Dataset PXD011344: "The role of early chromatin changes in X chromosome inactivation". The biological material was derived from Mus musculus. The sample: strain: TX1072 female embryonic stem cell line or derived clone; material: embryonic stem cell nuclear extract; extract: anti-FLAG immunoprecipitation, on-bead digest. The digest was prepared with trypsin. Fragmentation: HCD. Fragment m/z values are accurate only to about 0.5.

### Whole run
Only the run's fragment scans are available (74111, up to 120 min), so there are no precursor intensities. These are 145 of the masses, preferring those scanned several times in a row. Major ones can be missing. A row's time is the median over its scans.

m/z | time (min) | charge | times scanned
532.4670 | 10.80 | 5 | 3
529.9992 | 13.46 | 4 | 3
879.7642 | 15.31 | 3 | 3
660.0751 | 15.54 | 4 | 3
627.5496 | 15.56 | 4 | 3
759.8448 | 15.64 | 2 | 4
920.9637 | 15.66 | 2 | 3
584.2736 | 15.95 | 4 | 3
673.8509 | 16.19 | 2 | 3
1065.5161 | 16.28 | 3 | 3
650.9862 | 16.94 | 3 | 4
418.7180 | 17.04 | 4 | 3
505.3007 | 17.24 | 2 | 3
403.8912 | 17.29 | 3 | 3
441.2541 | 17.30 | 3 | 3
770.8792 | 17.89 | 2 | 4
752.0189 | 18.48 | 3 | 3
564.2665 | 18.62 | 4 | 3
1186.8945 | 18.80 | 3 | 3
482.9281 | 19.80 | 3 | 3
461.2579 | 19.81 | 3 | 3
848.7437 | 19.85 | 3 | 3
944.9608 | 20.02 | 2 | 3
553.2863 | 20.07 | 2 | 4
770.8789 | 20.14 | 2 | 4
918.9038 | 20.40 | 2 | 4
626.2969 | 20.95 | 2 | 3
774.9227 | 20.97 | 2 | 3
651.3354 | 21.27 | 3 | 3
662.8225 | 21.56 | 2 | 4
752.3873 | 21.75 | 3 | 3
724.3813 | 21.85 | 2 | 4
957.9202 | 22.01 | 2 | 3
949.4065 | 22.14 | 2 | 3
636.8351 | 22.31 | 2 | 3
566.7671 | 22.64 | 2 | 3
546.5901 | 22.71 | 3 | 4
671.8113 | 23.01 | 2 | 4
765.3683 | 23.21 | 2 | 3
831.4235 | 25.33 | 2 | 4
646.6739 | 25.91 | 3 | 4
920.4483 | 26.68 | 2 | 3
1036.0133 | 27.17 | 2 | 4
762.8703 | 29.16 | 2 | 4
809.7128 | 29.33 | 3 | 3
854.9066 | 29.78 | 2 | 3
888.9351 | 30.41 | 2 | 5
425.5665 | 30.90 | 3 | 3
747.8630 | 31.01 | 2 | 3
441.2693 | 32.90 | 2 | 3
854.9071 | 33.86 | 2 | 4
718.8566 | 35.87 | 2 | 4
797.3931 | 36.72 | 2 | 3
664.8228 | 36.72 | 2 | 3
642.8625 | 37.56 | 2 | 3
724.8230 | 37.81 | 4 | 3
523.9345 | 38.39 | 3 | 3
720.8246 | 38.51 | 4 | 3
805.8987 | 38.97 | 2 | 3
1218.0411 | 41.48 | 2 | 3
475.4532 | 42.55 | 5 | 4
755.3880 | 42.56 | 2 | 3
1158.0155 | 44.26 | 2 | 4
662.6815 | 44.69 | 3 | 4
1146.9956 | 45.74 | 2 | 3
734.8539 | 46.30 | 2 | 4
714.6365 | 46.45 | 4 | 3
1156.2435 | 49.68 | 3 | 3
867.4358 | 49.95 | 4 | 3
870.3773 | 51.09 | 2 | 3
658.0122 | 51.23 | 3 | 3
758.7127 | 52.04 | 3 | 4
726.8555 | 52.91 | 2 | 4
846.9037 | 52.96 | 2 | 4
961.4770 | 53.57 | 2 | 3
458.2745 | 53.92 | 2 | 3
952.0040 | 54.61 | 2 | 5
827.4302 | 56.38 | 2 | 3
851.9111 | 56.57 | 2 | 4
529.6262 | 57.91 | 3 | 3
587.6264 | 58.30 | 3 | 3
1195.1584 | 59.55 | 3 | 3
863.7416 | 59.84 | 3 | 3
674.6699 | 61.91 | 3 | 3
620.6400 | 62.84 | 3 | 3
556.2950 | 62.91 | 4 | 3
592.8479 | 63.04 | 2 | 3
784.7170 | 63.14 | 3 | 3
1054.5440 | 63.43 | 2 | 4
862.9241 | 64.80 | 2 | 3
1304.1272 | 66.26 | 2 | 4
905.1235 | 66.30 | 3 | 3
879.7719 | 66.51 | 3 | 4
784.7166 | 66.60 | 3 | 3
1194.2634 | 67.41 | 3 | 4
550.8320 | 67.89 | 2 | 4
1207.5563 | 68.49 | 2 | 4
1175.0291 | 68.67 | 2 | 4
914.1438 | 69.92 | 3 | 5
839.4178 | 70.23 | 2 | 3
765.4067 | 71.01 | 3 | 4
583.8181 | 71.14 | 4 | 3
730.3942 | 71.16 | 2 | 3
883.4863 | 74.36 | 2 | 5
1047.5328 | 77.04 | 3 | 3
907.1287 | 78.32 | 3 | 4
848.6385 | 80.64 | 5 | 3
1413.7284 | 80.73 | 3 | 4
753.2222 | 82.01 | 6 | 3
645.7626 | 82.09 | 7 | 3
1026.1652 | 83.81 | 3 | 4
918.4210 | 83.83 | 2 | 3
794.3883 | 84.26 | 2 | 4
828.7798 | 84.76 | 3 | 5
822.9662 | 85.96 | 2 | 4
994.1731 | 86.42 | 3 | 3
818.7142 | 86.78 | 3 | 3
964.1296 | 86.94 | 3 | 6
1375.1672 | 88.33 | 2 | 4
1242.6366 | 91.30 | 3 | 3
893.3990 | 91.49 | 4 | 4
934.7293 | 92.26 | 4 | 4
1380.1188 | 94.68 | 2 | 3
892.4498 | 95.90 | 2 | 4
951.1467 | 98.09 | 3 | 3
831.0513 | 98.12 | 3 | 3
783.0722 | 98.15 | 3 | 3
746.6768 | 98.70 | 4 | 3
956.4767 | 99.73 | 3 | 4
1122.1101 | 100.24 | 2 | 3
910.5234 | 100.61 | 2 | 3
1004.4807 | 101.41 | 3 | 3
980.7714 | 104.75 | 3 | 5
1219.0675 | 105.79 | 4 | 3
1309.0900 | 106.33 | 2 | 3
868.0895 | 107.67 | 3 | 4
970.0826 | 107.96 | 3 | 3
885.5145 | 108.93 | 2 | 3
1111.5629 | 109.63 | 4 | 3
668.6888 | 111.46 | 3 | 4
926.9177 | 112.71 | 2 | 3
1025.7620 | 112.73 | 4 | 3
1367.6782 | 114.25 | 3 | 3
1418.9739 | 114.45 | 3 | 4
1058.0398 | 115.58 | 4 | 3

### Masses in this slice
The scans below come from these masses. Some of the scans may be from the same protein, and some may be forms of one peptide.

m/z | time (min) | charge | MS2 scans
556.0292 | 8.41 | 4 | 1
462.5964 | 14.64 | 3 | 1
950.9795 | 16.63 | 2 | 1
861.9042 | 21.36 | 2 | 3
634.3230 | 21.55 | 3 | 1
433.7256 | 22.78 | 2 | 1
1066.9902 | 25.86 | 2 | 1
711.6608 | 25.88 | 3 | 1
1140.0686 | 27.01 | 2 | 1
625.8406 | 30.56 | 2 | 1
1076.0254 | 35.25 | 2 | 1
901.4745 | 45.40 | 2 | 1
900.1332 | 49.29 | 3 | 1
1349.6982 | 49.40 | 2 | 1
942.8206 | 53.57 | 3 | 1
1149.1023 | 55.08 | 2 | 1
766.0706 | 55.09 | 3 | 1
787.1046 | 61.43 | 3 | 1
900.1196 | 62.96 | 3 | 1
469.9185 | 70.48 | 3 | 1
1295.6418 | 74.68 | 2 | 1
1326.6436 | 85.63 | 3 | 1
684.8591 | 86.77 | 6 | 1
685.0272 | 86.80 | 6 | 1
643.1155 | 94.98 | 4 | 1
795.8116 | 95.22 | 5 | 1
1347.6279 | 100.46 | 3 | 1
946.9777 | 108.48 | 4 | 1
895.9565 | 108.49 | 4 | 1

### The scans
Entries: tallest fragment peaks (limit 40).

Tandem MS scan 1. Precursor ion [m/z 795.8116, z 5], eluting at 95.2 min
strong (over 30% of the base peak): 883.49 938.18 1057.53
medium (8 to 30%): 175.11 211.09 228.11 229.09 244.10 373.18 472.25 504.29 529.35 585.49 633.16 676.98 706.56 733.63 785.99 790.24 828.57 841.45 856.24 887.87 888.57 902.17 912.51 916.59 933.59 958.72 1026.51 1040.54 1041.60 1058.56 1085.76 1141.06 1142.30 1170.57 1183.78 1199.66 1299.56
Labelled peaks:
  175.11 y1
  211.09 b2-NH3
  228.11 b2
  504.29 y4
  676.98 y12^2
  733.63 y13^2
  790.24 y14^2
  841.45 y7
  912.51 y8
  1026.51 y27^3
  1040.54 y9
  1041.60 y9 isotope
What it could be: {"VQSLQDEVAFLRSNHEEEVADLLAQIQASHITVER": "good"}
Source protein: Neurofilament medium polypeptide (Nefm, P08553)

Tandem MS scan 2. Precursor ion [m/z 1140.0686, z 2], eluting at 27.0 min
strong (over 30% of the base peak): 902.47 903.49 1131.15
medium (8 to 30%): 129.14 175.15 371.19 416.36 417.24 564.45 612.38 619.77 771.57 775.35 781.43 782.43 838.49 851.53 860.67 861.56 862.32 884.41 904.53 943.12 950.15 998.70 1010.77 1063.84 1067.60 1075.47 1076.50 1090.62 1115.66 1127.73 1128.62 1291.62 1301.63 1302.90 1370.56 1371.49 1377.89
Labelled peaks:
  175.15 y1
  564.45 y4
  612.38 b5
  851.53 b7-H2O
  862.32 y7
  1131.15 precursor-H2O^2
What it could be: {"KLQEIKEQEYQAQVEEMR": "good"}
Source protein: Citron Rho-interacting kinase (Cit, P49025)

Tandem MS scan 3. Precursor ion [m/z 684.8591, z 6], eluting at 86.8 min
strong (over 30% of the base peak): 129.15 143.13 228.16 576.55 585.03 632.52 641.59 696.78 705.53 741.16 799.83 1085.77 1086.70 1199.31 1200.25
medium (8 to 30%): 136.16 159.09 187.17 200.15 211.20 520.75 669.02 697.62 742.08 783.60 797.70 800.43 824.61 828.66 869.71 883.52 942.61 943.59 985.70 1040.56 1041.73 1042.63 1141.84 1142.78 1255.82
Labelled peaks:
  129.15 y1-H2O
  200.15 a2
  211.20 b2-NH3
  228.16 b2
  520.75 y9^2
  585.03 y10^2
  632.52 y5
  641.59 y11^2
  705.53 y12^2
  741.16 y13^2
  797.70 y14^2
  799.83 b21^3
  800.43 b7
  942.61 a9
  1040.56 y9
  1141.84 b20^2
  1199.31 b21^2
  1255.82 b22^2
What it could be: {"VQSLQDEVAFLRSNHEEEVADLLAQIQASHITVERK with an M+1 precursor": "good"}
Source protein: Neurofilament medium polypeptide (Nefm, P08553)

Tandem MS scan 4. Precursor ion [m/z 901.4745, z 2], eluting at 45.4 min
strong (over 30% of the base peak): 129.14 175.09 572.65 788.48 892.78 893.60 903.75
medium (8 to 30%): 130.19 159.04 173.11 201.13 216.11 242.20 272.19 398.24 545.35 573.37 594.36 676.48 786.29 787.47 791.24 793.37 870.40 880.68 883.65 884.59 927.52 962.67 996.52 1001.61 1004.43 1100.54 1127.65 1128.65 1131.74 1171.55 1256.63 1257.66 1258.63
Labelled peaks:
  173.11 a2
  175.09 y1
  201.13 b2
  398.24 b4-H2O
  545.35 y4
  572.65 y9^2
  892.78 precursor-H2O^2
  927.52 y7-NH3
  1127.65 y9-NH3
  1128.65 b10
  1256.63 y10-NH3
  1257.66 b11
  1258.63 b11 isotope
What it could be: {"SISQLESLNRELQER": "good"}
Source protein: Rho-associated protein kinase 1 (Rock1, P70335)

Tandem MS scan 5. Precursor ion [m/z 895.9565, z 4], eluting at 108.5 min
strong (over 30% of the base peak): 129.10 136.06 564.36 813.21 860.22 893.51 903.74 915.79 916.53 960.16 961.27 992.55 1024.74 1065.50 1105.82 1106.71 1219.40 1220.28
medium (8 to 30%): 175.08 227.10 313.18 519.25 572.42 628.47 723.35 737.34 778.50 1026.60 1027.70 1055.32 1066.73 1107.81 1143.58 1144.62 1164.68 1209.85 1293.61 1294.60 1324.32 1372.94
Labelled peaks:
  136.06 Imm-Y
  175.08 y1
  564.36 y4
  572.42 b10^2
  723.35 b6
  778.50 y6
  813.21 y21^3
  860.22 y15^2
  893.51 y7
  903.74 y16^2
  915.79 y24^3
  960.16 y17^2
  992.55 y8
  1024.74 y18^2
  1105.82 y19^2
  1143.58 b10
  1144.62 b10 isotope
  1219.40 y21^2
  1293.61 y11
  1324.32 y23^2
  1372.94 y24^2
What it could be: {"TTYLEDLPPLPEYELSPSKLGDEVDDVYLIR with an M+1 precursor": "firm"}
Source protein: G-rich sequence factor 1 (Grsf1, Q8C5Q4)

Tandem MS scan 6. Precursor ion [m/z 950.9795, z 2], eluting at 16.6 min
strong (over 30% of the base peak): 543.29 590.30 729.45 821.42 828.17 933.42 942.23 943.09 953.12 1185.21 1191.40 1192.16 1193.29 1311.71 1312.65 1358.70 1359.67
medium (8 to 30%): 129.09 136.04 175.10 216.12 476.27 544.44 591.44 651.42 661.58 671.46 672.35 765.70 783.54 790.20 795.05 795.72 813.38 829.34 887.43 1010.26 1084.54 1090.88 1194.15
Labelled peaks:
  175.10 y1
  476.27 b4
  543.29 y5
  544.44 y5 isotope
  590.30 b5
  591.44 b5 isotope
  672.35 y6
  813.38 y8-NH3
  942.23 precursor-H2O^2
  1311.71 y13
  1312.65 y13 isotope
  1358.70 b13
  1359.67 b13 isotope
What it could be: {"YGVRNPPEASASEPIASR": "good"}
Source protein: Citron Rho-interacting kinase (Cit, P49025)

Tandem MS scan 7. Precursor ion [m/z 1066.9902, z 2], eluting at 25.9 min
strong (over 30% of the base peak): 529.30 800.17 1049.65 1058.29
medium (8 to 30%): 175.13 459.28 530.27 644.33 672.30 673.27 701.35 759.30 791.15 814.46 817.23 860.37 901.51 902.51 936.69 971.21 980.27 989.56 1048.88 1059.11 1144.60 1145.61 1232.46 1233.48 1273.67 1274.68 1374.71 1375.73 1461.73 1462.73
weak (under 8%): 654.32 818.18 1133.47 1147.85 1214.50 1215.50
Labelled peaks:
  175.13 y1 or b2
  529.30 y5
  530.27 y5 isotope
  644.33 y6
  654.32 b7-H2O
  672.30 b7
  673.27 b7 isotope
  701.35 y7
  759.30 b8
  800.17 y16^2
  814.46 y8
  860.37 b9
  901.51 y9
  902.51 y9 isotope
  936.69 y19^2 or b20^2
  980.27 y20^2 or b21^2
  989.56 b10
  1058.29 precursor-H2O^2
  1133.47 b12
  1144.60 y12
  1145.61 y12 isotope
  1214.50 b13-H2O
  1232.46 b13
  1273.67 y13
  1274.68 y13 isotope
  1374.71 y14
  1375.73 y14 isotope
  1461.73 y15
  1462.73 y15 isotope
What it could be: {"SSSGSEHSTEGSVSLGDGPLSR": "firm"}
Source protein: La-related protein 4 (Larp4, Q8BWW4)

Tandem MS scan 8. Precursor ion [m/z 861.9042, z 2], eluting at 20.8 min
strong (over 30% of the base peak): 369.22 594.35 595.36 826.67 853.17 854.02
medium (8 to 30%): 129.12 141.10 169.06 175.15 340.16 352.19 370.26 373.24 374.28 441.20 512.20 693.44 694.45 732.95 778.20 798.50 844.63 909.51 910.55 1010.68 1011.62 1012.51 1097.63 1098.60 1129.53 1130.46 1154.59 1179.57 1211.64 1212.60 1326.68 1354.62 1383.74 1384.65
Labelled peaks:
  141.10 a2
  169.06 b2
  175.15 y1
  340.16 b4
  352.19 y3-NH3
  369.22 y3
  370.26 y3 isotope
  512.20 b6
  594.35 y5
  595.36 y5 isotope
  693.44 y6
  694.45 y6 isotope
  778.20 y16^2
  826.67 y17^2
  853.17 precursor-H2O^2
  909.51 y8
  910.55 y8 isotope
  1010.68 y9
  1011.62 y9 isotope
  1097.63 y10
  1129.53 b13
  1130.46 b13 isotope
  1154.59 y11
  1211.64 y12
  1326.68 y13
  1354.62 b15
  1383.74 y14
What it could be: {"APGNGDGGSTSEVPQPPR": "firm"}
Source protein: Mortality factor 4-like protein 2 (Morf4l2, Q9R0Q4)

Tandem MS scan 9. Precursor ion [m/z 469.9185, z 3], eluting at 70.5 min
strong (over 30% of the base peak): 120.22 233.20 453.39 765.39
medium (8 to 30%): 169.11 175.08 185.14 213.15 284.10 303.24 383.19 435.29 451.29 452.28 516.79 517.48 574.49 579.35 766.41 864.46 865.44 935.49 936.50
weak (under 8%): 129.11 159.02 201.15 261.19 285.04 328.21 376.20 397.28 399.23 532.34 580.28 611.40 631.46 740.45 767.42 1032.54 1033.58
Labelled peaks:
  120.22 Imm-F
  159.02 Imm-W
  175.08 y1
  233.20 a2
  261.19 b2
  303.24 y2
  376.20 b3
  383.19 y5^2 or y9^3
  516.79 y8^2
  574.49 y9^2
  579.35 y4
  580.28 y4 isotope
  765.39 y5
  766.41 y5 isotope
  864.46 y6
  865.44 y6 isotope
  935.49 y7
  936.50 y7 isotope
  1032.54 y8
  1033.58 y8 isotope
What it could be: {"FLDPAVWFEKR": "firm"}
Source protein: Serine-protein kinase ATM (Atm, Q62388)

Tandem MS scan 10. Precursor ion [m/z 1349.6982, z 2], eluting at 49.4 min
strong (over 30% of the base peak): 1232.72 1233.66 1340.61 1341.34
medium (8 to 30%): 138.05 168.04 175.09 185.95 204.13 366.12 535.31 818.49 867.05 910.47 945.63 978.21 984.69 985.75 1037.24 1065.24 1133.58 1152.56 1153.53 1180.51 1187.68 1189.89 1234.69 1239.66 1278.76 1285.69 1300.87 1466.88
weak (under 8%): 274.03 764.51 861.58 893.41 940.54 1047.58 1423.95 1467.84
Labelled peaks:
  535.31 y5
  818.49 y8
  910.47 b9-H2O
  1065.24 y20^2
  1189.89 b22^2
  1232.72 y23^2
  1239.66 y11
What it could be: {"FSTFSGSITGPLYTHRQPSVTISSK": "good"}
Source protein: Neurofilament medium polypeptide (Nefm, P08553)

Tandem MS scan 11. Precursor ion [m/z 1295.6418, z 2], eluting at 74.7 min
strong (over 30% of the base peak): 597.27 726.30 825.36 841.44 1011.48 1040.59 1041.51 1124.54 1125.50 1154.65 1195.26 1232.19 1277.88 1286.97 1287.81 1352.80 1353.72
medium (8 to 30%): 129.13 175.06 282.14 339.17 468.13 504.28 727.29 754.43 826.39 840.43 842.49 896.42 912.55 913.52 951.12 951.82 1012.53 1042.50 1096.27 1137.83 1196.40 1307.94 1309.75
Compared with scan 1, the neutral mass is about 1384.75 Da lighter. Recurring here: that scan's y1, y4, y7 and y8.
Labelled peaks:
  175.06 y1
  339.17 b3
  468.13 b4
  504.28 y4
  597.27 b5
  726.30 b6
  754.43 y6
  825.36 b7
  826.39 b7 isotope
  841.44 y7
  842.49 y7 isotope
  896.42 b8
  912.55 y8
  1011.48 b9
  1012.53 b9 isotope
  1124.54 b10
  1125.50 b10 isotope
  1154.65 y10
  1195.26 y21^2
  1286.97 precursor-H2O^2
  1353.72 y12
What it could be: {"SNHEEEVADLLAQIQ(+0.98)ASHITVER": "good"}
Source protein: Neurofilament medium polypeptide (Nefm, P08553)

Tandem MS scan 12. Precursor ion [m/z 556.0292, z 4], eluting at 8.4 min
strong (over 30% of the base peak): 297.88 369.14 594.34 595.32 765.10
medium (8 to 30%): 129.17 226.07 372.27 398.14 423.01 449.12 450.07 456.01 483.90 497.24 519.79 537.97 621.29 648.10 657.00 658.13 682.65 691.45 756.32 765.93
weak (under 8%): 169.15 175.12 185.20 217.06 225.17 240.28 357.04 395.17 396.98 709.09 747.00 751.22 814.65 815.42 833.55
Compared with scan 8, the neutral mass is about 498.29 Da heavier. The peaks in common include scan 8's y1, y3 and y5.
Labelled peaks:
  175.12 y1
  185.20 y3^2
  225.17 b2-H2O
  226.07 b2-NH3
  297.88 y5^2
  369.14 y3
  497.24 y4
  594.34 y5
  595.32 y5 isotope
  657.00 b14^2
  691.45 b15-H2O^2
  756.32 b16-NH3^2 or b16-H2O^2
  765.10 b16^2
  814.65 b17^2
What it could be: {"NKQKAPGNGDGGSTSEVPQPPR": "good"}
Source protein: Mortality factor 4-like protein 2 (Morf4l2, Q9R0Q4)

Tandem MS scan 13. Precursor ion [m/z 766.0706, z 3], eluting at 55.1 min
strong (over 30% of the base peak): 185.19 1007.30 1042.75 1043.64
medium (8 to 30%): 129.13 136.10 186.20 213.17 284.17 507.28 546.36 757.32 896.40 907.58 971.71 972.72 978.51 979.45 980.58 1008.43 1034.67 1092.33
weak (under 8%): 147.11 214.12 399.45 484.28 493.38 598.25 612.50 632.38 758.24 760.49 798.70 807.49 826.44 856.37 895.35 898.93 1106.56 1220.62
Labelled peaks:
  129.13 y1-H2O
  136.10 Imm-Y
  147.11 y1
  185.19 a2
  213.17 b2
  284.17 b3
  484.28 b5
  546.36 y6
  807.49 y8
  971.71 y18^2
  978.51 y10
  1007.30 y19^2
  1042.75 y20^2
  1092.33 y21^2
What it could be: {"IVAAETDRLSYVGNNFGTGALK": "firm"}
Source protein: DNA-directed RNA polymerase I subunit RPA49 (Polr1e, Q8K202)

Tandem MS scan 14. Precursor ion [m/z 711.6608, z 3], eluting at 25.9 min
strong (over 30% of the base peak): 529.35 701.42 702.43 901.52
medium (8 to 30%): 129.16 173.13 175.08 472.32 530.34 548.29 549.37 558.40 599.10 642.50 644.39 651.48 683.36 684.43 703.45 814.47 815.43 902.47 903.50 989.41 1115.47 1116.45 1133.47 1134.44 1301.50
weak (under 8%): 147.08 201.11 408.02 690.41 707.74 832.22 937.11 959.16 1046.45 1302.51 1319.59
The same neutral mass as scan 7, at another charge and at about the same time. The peaks in common include that scan's b10, b12, y5, y6, y7, y8 and y9.
Labelled peaks:
  147.08 a2
  175.08 b2 or y1
  408.02 y8^2
  472.32 y4
  529.35 y5
  530.34 y5 isotope
  558.40 b12-H2O^2
  644.39 y6
  651.48 b14-H2O^2
  683.36 y7-H2O
  684.43 y7-NH3
  701.42 y7
  702.43 y7 isotope
  707.74 b15-H2O^2
  814.47 y8
  815.43 y8 isotope
  901.52 y9
  902.47 y9 isotope
  989.41 b10
  1046.45 b11
  1115.47 b12-H2O
  1116.45 b12-H2O isotope
  1133.47 b12
  1134.44 b12 isotope
  1301.50 b14-H2O
  1302.51 b14-H2O isotope
  1319.59 b14
What it could be: {"SSSGSEHSTEGSVSLGDGPLSR": "good"}
Source protein: La-related protein 4 (Larp4, Q8BWW4)

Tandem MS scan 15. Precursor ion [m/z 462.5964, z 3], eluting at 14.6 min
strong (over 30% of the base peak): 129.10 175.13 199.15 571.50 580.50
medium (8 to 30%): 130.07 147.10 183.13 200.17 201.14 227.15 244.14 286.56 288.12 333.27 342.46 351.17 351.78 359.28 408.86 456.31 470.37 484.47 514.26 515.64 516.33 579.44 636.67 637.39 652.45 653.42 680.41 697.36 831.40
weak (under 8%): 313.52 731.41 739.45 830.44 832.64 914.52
Labelled peaks:
  129.10 y1-H2O
  147.10 y1
  227.15 b2-NH3 or y2-NH3
  244.14 y2 or b2
  351.17 y6^2
  515.64 y9^2 or b9^2
  571.50 y10^2 or b10^2
What it could be: {"SRLSLQESQLPK": "fair"}
Source protein: Pleckstrin homology domain-containing family A member 1 (Plekha1, Q8BUL6), if the peptide is right

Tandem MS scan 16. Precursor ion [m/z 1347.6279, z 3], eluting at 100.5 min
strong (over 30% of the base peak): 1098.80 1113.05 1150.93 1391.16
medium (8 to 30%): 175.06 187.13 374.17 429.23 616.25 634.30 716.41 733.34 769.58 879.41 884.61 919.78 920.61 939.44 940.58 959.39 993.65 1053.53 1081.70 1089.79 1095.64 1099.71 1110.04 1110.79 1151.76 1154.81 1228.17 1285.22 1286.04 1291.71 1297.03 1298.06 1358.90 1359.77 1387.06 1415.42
Labelled peaks:
  374.17 b4
  616.25 b6-H2O
  634.30 b6
  716.41 b7-NH3
  733.34 b7
  769.58 y13^2 or y20-H2O^3
  879.41 b8-NH3
  884.61 y15^2
  939.44 y8
  940.58 y8 isotope
  993.65 y17^2
  1089.79 y19-H2O^2
  1098.80 y19^2
  1228.17 y21^2
  1285.22 y22^2
  1358.90 y23^2
  1415.42 y24^2
What it could be: {"TSGQMEVYDAELFNMQPLFADDAIEREPPLENQNK with an M+1 precursor": "tentative"}
Source protein: a variant or close relative of DNA-directed RNA polymerase I subunit RPA49 (Polr1e, Q8K202), if the peptide is right

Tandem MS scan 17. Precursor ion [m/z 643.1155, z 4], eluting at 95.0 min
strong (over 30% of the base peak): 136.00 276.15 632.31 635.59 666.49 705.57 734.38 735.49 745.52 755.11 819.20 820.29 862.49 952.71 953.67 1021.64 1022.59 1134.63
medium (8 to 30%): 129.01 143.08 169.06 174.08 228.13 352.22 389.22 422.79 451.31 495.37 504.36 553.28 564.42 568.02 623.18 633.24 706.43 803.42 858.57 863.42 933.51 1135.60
Labelled peaks:
  129.01 y1-H2O
  136.00 Imm-Y
  174.08 a2
  276.15 y2
  389.22 y3
  504.36 y4
  553.28 b5
  568.02 y9^2
  632.31 y5
  635.59 y17^3
  666.49 b6
  705.57 y11^2
  745.52 y6
  755.11 y12^2
  803.42 b8-NH3
  819.20 y14^2
  858.57 y7
  933.51 b9
  952.71 y17^2
  1021.64 y8
  1022.59 y8 isotope
  1134.63 y9
  1135.60 y9 isotope
What it could be: {"NSLTHIPGIGAVFQIYIIKDLEK": "firm"}
Source protein: Citron Rho-interacting kinase (Cit, P49025)

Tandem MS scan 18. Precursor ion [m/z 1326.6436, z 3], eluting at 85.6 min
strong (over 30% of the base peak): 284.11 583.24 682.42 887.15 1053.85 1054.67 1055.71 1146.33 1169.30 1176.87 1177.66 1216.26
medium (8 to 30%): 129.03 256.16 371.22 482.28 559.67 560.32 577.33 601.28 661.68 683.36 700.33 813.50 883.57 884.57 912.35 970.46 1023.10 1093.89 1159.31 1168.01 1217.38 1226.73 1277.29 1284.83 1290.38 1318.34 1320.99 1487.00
Labelled peaks:
  256.16 a3 or y2-H2O
  284.11 b3
  371.22 b4
  482.28 b5-H2O
  577.33 y4
  583.24 b6-H2O
  601.28 b6
  682.42 b7-H2O or y19^3
  700.33 b7
  813.50 b8
  887.15 y16^2
  970.46 y27^3
  1023.10 y29^3
  1093.89 y31^3
  1216.26 y23^2 or b24^2
  1284.83 y24^2
  1320.99 precursor-H2O^3
What it could be: {"(+42.01)-AAVSETVLVSAPQDHDAQAASDPQATAADSPLEDFRVR": "good"}
Source protein: Kinetochore-associated protein NSL1 homolog (Nsl1, Q8K305)

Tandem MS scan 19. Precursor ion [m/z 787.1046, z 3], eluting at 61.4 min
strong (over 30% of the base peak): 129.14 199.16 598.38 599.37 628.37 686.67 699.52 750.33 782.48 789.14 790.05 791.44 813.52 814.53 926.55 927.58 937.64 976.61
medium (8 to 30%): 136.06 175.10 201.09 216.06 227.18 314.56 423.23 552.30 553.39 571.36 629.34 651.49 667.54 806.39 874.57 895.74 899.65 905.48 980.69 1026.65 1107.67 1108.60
Labelled peaks:
  175.10 y1
  199.16 a2
  227.18 b2
  553.39 b5-H2O
  571.36 b5
  598.38 y6
  599.37 y6 isotope
  651.49 b6-NH3
  667.54 b12^2
  699.52 y7
  782.48 b7
  789.14 y15^2
  813.52 y8
  814.53 y8 isotope
  926.55 y9
  927.58 y9 isotope
  976.61 b9
What it could be: {"LLSKEPNPPIDEVINTPGVVAR with an M+1 precursor": "fair", "LLSKEPNPPIDEVIN(+0.98)TPGVVAR": "speculative"}
Source protein: Importin subunit alpha-5 (Kpna1, Q60960)

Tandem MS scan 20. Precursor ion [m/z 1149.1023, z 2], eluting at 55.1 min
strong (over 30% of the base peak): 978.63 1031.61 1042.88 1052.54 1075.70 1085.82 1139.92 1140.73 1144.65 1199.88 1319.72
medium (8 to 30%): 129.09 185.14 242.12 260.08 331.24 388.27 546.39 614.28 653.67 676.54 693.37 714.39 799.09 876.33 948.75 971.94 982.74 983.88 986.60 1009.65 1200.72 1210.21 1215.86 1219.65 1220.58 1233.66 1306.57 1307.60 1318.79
Labelled peaks:
  129.09 y1-H2O
  185.14 a2
  242.12 y2-H2O
  260.08 y2
  331.24 y3
  388.27 y4
  546.39 y6
  676.54 y7-NH3
  693.37 y7
  799.09 y15^2
  876.33 b16^2
  971.94 y18^2
  978.63 y10
  1042.88 y20^2
  1075.70 b21^2
  1139.92 precursor-H2O^2
  1219.65 b11
  1220.58 b11 isotope
  1318.79 b12
What it could be: {"IVAAETDRLSYVGNNFGTGALK with an M+1 precursor": "firm"}
Source protein: DNA-directed RNA polymerase I subunit RPA49 (Polr1e, Q8K202)

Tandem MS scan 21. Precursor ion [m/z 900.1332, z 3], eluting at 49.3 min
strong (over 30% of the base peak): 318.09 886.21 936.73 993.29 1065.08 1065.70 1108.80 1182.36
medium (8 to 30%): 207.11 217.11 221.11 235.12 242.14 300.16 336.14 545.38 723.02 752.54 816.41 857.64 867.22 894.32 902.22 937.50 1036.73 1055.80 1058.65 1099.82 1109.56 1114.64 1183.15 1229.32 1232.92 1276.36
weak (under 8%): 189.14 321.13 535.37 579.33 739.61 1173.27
The same neutral mass as scan 10, at another charge and at about the same time. Shared peaks include scan 10's y5, y20^2 and y23^2.
Labelled peaks:
  207.11 a2
  217.11 b2-H2O or y2-NH3
  235.12 b2
  242.14 b4^2
  318.09 b3-H2O or y6^2
  321.13 y3
  336.14 b3
  535.37 y5
  739.61 y21^3
  752.54 y13^2
  857.64 y15^2
  886.21 y16^2
  894.32 precursor-H2O^3
  936.73 y17^2
  993.29 y18^2
  1036.73 y19^2
  1065.08 y20^2
  1099.82 y21-H2O^2
  1108.80 y21^2
  1173.27 y22-H2O^2
  1182.36 y22^2
  1232.92 y23^2
  1276.36 y24^2
What it could be: {"FSTFSGSITGPLYTHRQPSVTISSK": "firm"}
Source protein: Neurofilament medium polypeptide (Nefm, P08553)

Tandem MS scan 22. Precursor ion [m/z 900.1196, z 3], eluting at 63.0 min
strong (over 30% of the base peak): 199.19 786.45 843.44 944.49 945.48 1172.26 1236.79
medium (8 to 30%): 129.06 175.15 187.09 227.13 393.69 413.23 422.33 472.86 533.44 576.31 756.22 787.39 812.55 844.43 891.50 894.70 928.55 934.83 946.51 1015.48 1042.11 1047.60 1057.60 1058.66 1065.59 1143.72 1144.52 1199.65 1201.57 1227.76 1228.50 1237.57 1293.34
Labelled peaks:
  175.15 y1
  199.19 a2
  227.13 b2
  393.69 y6^2
  413.23 y3 or b4
  422.33 y7^2
  472.86 y8^2
  576.31 y4
  786.45 y6
  787.39 y6 isotope
  812.55 y15^2 or b15-H2O^2
  843.44 y7
  844.43 y7 isotope
  928.55 b8 or b17^2
  944.49 y8
  945.48 y8 isotope
  1047.60 a9
  1057.60 y9
  1058.66 y9 isotope
  1143.72 y20^2 or b21^2
  1172.26 y21^2
  1201.57 y11
  1227.76 y22-H2O^2
  1236.79 y22^2
  1293.34 y23^2
What it could be: {"LLEGEETRFSTFSGSITGPLYTHR": "firm"}
Source protein: Neurofilament medium polypeptide (Nefm, P08553)

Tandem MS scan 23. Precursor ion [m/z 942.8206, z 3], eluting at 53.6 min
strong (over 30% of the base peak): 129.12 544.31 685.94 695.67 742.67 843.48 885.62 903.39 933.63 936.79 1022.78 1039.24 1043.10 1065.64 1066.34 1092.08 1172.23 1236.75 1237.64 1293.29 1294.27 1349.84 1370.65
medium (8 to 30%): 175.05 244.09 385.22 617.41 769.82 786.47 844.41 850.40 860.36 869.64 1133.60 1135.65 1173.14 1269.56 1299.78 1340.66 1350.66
Compared with scan 22, the neutral mass is about 128.10 Da heavier. Recurring here: that scan's y1, y6, y7, y21^2, y22^2 and y23^2.
Labelled peaks:
  175.05 y1
  769.82 b13^2
  786.47 y6
  843.48 y7
  844.41 y7 isotope
  885.62 b16^2
  936.79 precursor-H2O^3
  1172.23 y21^2
  1236.75 y22^2
  1293.29 y23^2
  1340.66 y24-H2O^2
  1349.84 y24^2
What it could be: {"KLLEGEETRFSTFSGSITGPLYTHR": "good"}
Source protein: Neurofilament medium polypeptide (Nefm, P08553)

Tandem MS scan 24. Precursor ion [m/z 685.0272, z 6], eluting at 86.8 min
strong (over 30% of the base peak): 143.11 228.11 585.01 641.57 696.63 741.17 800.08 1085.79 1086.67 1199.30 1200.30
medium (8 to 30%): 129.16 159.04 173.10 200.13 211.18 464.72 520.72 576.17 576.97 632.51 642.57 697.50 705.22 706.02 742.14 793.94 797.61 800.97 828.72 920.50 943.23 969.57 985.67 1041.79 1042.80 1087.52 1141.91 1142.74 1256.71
Labelled peaks:
  129.16 y1-H2O
  200.13 a2
  211.18 b2-NH3
  228.11 b2
  520.72 y9^2
  585.01 y10^2
  632.51 y5
  641.57 y11^2
  741.17 y13^2
  793.94 y21^3 or b21-H2O^3
  797.61 y14^2
  800.08 b21^3 or b7
  969.57 y8
  1141.91 b20^2
  1199.30 b21^2
What it could be: {"VQSLQDEVAFLRSNHEEEVADLLAQIQASHITVERK with an M+2 precursor": "good"}
Source protein: Neurofilament medium polypeptide (Nefm, P08553)

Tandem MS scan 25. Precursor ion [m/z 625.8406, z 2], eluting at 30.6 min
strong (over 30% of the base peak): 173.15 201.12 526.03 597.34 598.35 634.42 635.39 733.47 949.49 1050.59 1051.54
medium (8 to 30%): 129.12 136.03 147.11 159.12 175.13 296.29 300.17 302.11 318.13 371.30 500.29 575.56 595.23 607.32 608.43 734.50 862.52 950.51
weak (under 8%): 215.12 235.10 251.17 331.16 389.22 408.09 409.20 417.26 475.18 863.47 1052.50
Labelled peaks: nothing assigned
What it could be: no peptide assigned

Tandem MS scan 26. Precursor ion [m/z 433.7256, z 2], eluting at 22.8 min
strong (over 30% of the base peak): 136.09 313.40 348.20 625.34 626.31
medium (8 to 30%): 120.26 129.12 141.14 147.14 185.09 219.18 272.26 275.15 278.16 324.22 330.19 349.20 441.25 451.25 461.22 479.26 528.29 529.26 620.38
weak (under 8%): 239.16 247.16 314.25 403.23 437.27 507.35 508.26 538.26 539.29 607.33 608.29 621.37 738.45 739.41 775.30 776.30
Labelled peaks:
  129.12 b2
  136.09 Imm-Y
  147.14 y1
  278.16 y2
  313.40 y5^2
  441.25 y3
  528.29 y4
  529.26 y4 isotope
  607.33 y5-H2O
  625.34 y5
  626.31 y5 isotope
  738.45 y6
What it could be: {"GAIPSYMK": "good"}
Source protein: Serine/threonine-protein kinase 38 (Stk38, Q91VJ4)

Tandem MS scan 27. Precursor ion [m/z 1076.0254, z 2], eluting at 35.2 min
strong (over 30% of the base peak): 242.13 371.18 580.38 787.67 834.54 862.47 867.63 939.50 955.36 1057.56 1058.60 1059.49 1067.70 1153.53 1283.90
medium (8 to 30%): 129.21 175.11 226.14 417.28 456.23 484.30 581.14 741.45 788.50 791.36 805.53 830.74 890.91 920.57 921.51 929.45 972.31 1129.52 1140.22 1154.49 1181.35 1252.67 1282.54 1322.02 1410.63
Compared with scan 2, this peptide measures about 128.09 Da lighter. Shared peaks include scan 2's y1 and y7. Shifted by that mass: that scan's b5 to 484.30 (b4 here).
Labelled peaks:
  175.11 y1
  242.13 b2
  371.18 b3
  417.28 y3-H2O
  456.23 a4
  484.30 b4
  741.45 b6
  791.36 y6
  834.54 y13^2
  862.47 y7
  890.91 y14^2
  955.36 y15^2
  1153.53 y9
  1154.49 y9 isotope
  1282.54 y10
  1410.63 y11
What it could be: {"LQEIKEQEYQAQVEEMR": "firm"}
Source protein: Citron Rho-interacting kinase (Cit, P49025)

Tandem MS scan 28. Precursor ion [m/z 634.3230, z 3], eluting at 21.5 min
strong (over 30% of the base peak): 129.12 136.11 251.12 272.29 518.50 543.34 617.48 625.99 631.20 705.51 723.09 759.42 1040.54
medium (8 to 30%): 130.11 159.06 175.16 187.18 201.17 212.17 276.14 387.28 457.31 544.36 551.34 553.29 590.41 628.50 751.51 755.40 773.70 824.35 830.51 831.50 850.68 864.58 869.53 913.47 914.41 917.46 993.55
Same neutral mass as scan 6, at another charge, but 5 min later. Recurring here: scan 6's b5, y1 and y5.
Labelled peaks:
  136.11 Imm-Y
  175.16 y1
  272.29 y5^2
  457.31 b8^2
  543.34 y5
  544.36 y5 isotope
  590.41 b5
  628.50 precursor-H2O^3
  759.42 y7
  830.51 y8
  869.53 y17^2
  913.47 b8
  917.46 y9
What it could be: {"YGVRNPPEASASEPIASR": "good"}
Source protein: Citron Rho-interacting kinase (Cit, P49025)

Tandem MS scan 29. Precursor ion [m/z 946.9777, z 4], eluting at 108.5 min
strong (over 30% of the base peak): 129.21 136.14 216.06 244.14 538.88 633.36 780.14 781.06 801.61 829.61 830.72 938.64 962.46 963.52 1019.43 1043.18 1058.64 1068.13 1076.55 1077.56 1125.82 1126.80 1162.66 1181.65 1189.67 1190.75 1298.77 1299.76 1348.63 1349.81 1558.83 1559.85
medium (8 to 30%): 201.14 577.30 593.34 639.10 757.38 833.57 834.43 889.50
Labelled peaks:
  129.21 y1-H2O
  136.14 Imm-Y
  216.06 a2
  244.14 b2
  538.88 b9^2
  639.10 b11^2
  780.14 y13^2
  829.61 y14^2
  962.46 y8
  1068.13 y18^2
  1076.55 b9
  1077.56 b9 isotope
  1125.82 y19^2
  1162.66 y10
  1181.65 y30^3
  1189.67 b10
  1190.75 b10 isotope
  1298.77 y22^2
  1348.63 y11
  1349.81 y11 isotope
  1558.83 y13
  1559.85 y13 isotope
What it could be: {"ENLSKDLYLISQMDSDQFVPIWTVANMEEIKK": "good"}
Source protein: La-related protein 4 (Larp4, Q8BWW4)

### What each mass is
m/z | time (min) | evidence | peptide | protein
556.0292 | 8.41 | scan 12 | NKQKAPGNGDGGSTSEVPQPPR | Morf4l2
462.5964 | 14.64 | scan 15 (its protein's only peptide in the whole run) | SRLSLQESQLPK (uncertain) | Plekha1, if the peptide is right (rests on one peptide)
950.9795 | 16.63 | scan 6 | YGVRNPPEASASEPIASR | Cit
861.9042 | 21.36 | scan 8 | APGNGDGGSTSEVPQPPR | Morf4l2
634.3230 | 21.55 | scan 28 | YGVRNPPEASASEPIASR | Cit
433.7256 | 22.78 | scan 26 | GAIPSYMK | Stk38
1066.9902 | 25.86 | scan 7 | SSSGSEHSTEGSVSLGDGPLSR | Larp4
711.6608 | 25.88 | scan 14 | SSSGSEHSTEGSVSLGDGPLSR | Larp4
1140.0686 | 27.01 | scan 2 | KLQEIKEQEYQAQVEEMR | Cit
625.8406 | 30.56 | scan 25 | not assigned | -
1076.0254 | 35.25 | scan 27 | LQEIKEQEYQAQVEEMR | Cit
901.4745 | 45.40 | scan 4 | SISQLESLNRELQER | Rock1
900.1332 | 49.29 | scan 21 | FSTFSGSITGPLYTHRQPSVTISSK | Nefm
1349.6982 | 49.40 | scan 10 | FSTFSGSITGPLYTHRQPSVTISSK | Nefm
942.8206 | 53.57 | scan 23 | KLLEGEETRFSTFSGSITGPLYTHR | Nefm
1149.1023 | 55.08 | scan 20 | IVAAETDRLSYVGNNFGTGALK with an M+1 precursor | Polr1e
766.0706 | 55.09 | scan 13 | IVAAETDRLSYVGNNFGTGALK | Polr1e
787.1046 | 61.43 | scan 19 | LLSKEPNPPIDEVINTPGVVAR with an M+1 precursor (uncertain) | Kpna1
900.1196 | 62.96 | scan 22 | LLEGEETRFSTFSGSITGPLYTHR | Nefm
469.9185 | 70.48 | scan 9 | FLDPAVWFEKR | Atm
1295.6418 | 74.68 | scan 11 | SNHEEEVADLLAQIQ(+0.98)ASHITVER | Nefm
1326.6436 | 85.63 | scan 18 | (+42.01)-AAVSETVLVSAPQDHDAQAASDPQATAADSPLEDFRVR | Nsl1
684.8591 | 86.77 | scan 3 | VQSLQDEVAFLRSNHEEEVADLLAQIQASHITVERK with an M+1 precursor | Nefm
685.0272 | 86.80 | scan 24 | VQSLQDEVAFLRSNHEEEVADLLAQIQASHITVERK with an M+2 precursor | Nefm
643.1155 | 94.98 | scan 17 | NSLTHIPGIGAVFQIYIIKDLEK | Cit
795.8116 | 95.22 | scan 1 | VQSLQDEVAFLRSNHEEEVADLLAQIQASHITVER | Nefm
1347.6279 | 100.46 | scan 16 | TSGQMEVYDAELFNMQPLFADDAIEREPPLENQNK with an M+1 precursor (only a guess) | a variant or close relative of Polr1e, if the peptide is right
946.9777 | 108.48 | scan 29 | ENLSKDLYLISQMDSDQFVPIWTVANMEEIKK | Larp4
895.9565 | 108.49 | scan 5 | TTYLEDLPPLPEYELSPSKLGDEVDDVYLIR with an M+1 precursor | Grsf1

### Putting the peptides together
- Scans 1, 3, 10, 11, 21, 22, 23 and 24: 6 peptides of Neurofilament medium polypeptide (Nefm, P08553). These scans cover residues 222-257 and 401-434 of its 848 residues.
- Scans 2, 6, 17, 27 and 28: 4 peptides of Citron Rho-interacting kinase (Cit, P49025). These scans cover residues 6-23, 547-564 and 1647-1669 of its 2055 residues.
- Scans 7, 14 and 29: 2 peptides of La-related protein 4 (Larp4, Q8BWW4). These scans cover residues 130-161 and 376-397 of its 719 residues.
- Scans 8 and 12: 2 peptides of Mortality factor 4-like protein 2 (Morf4l2, Q9R0Q4). These scans cover residues 78-99 of its 288 residues.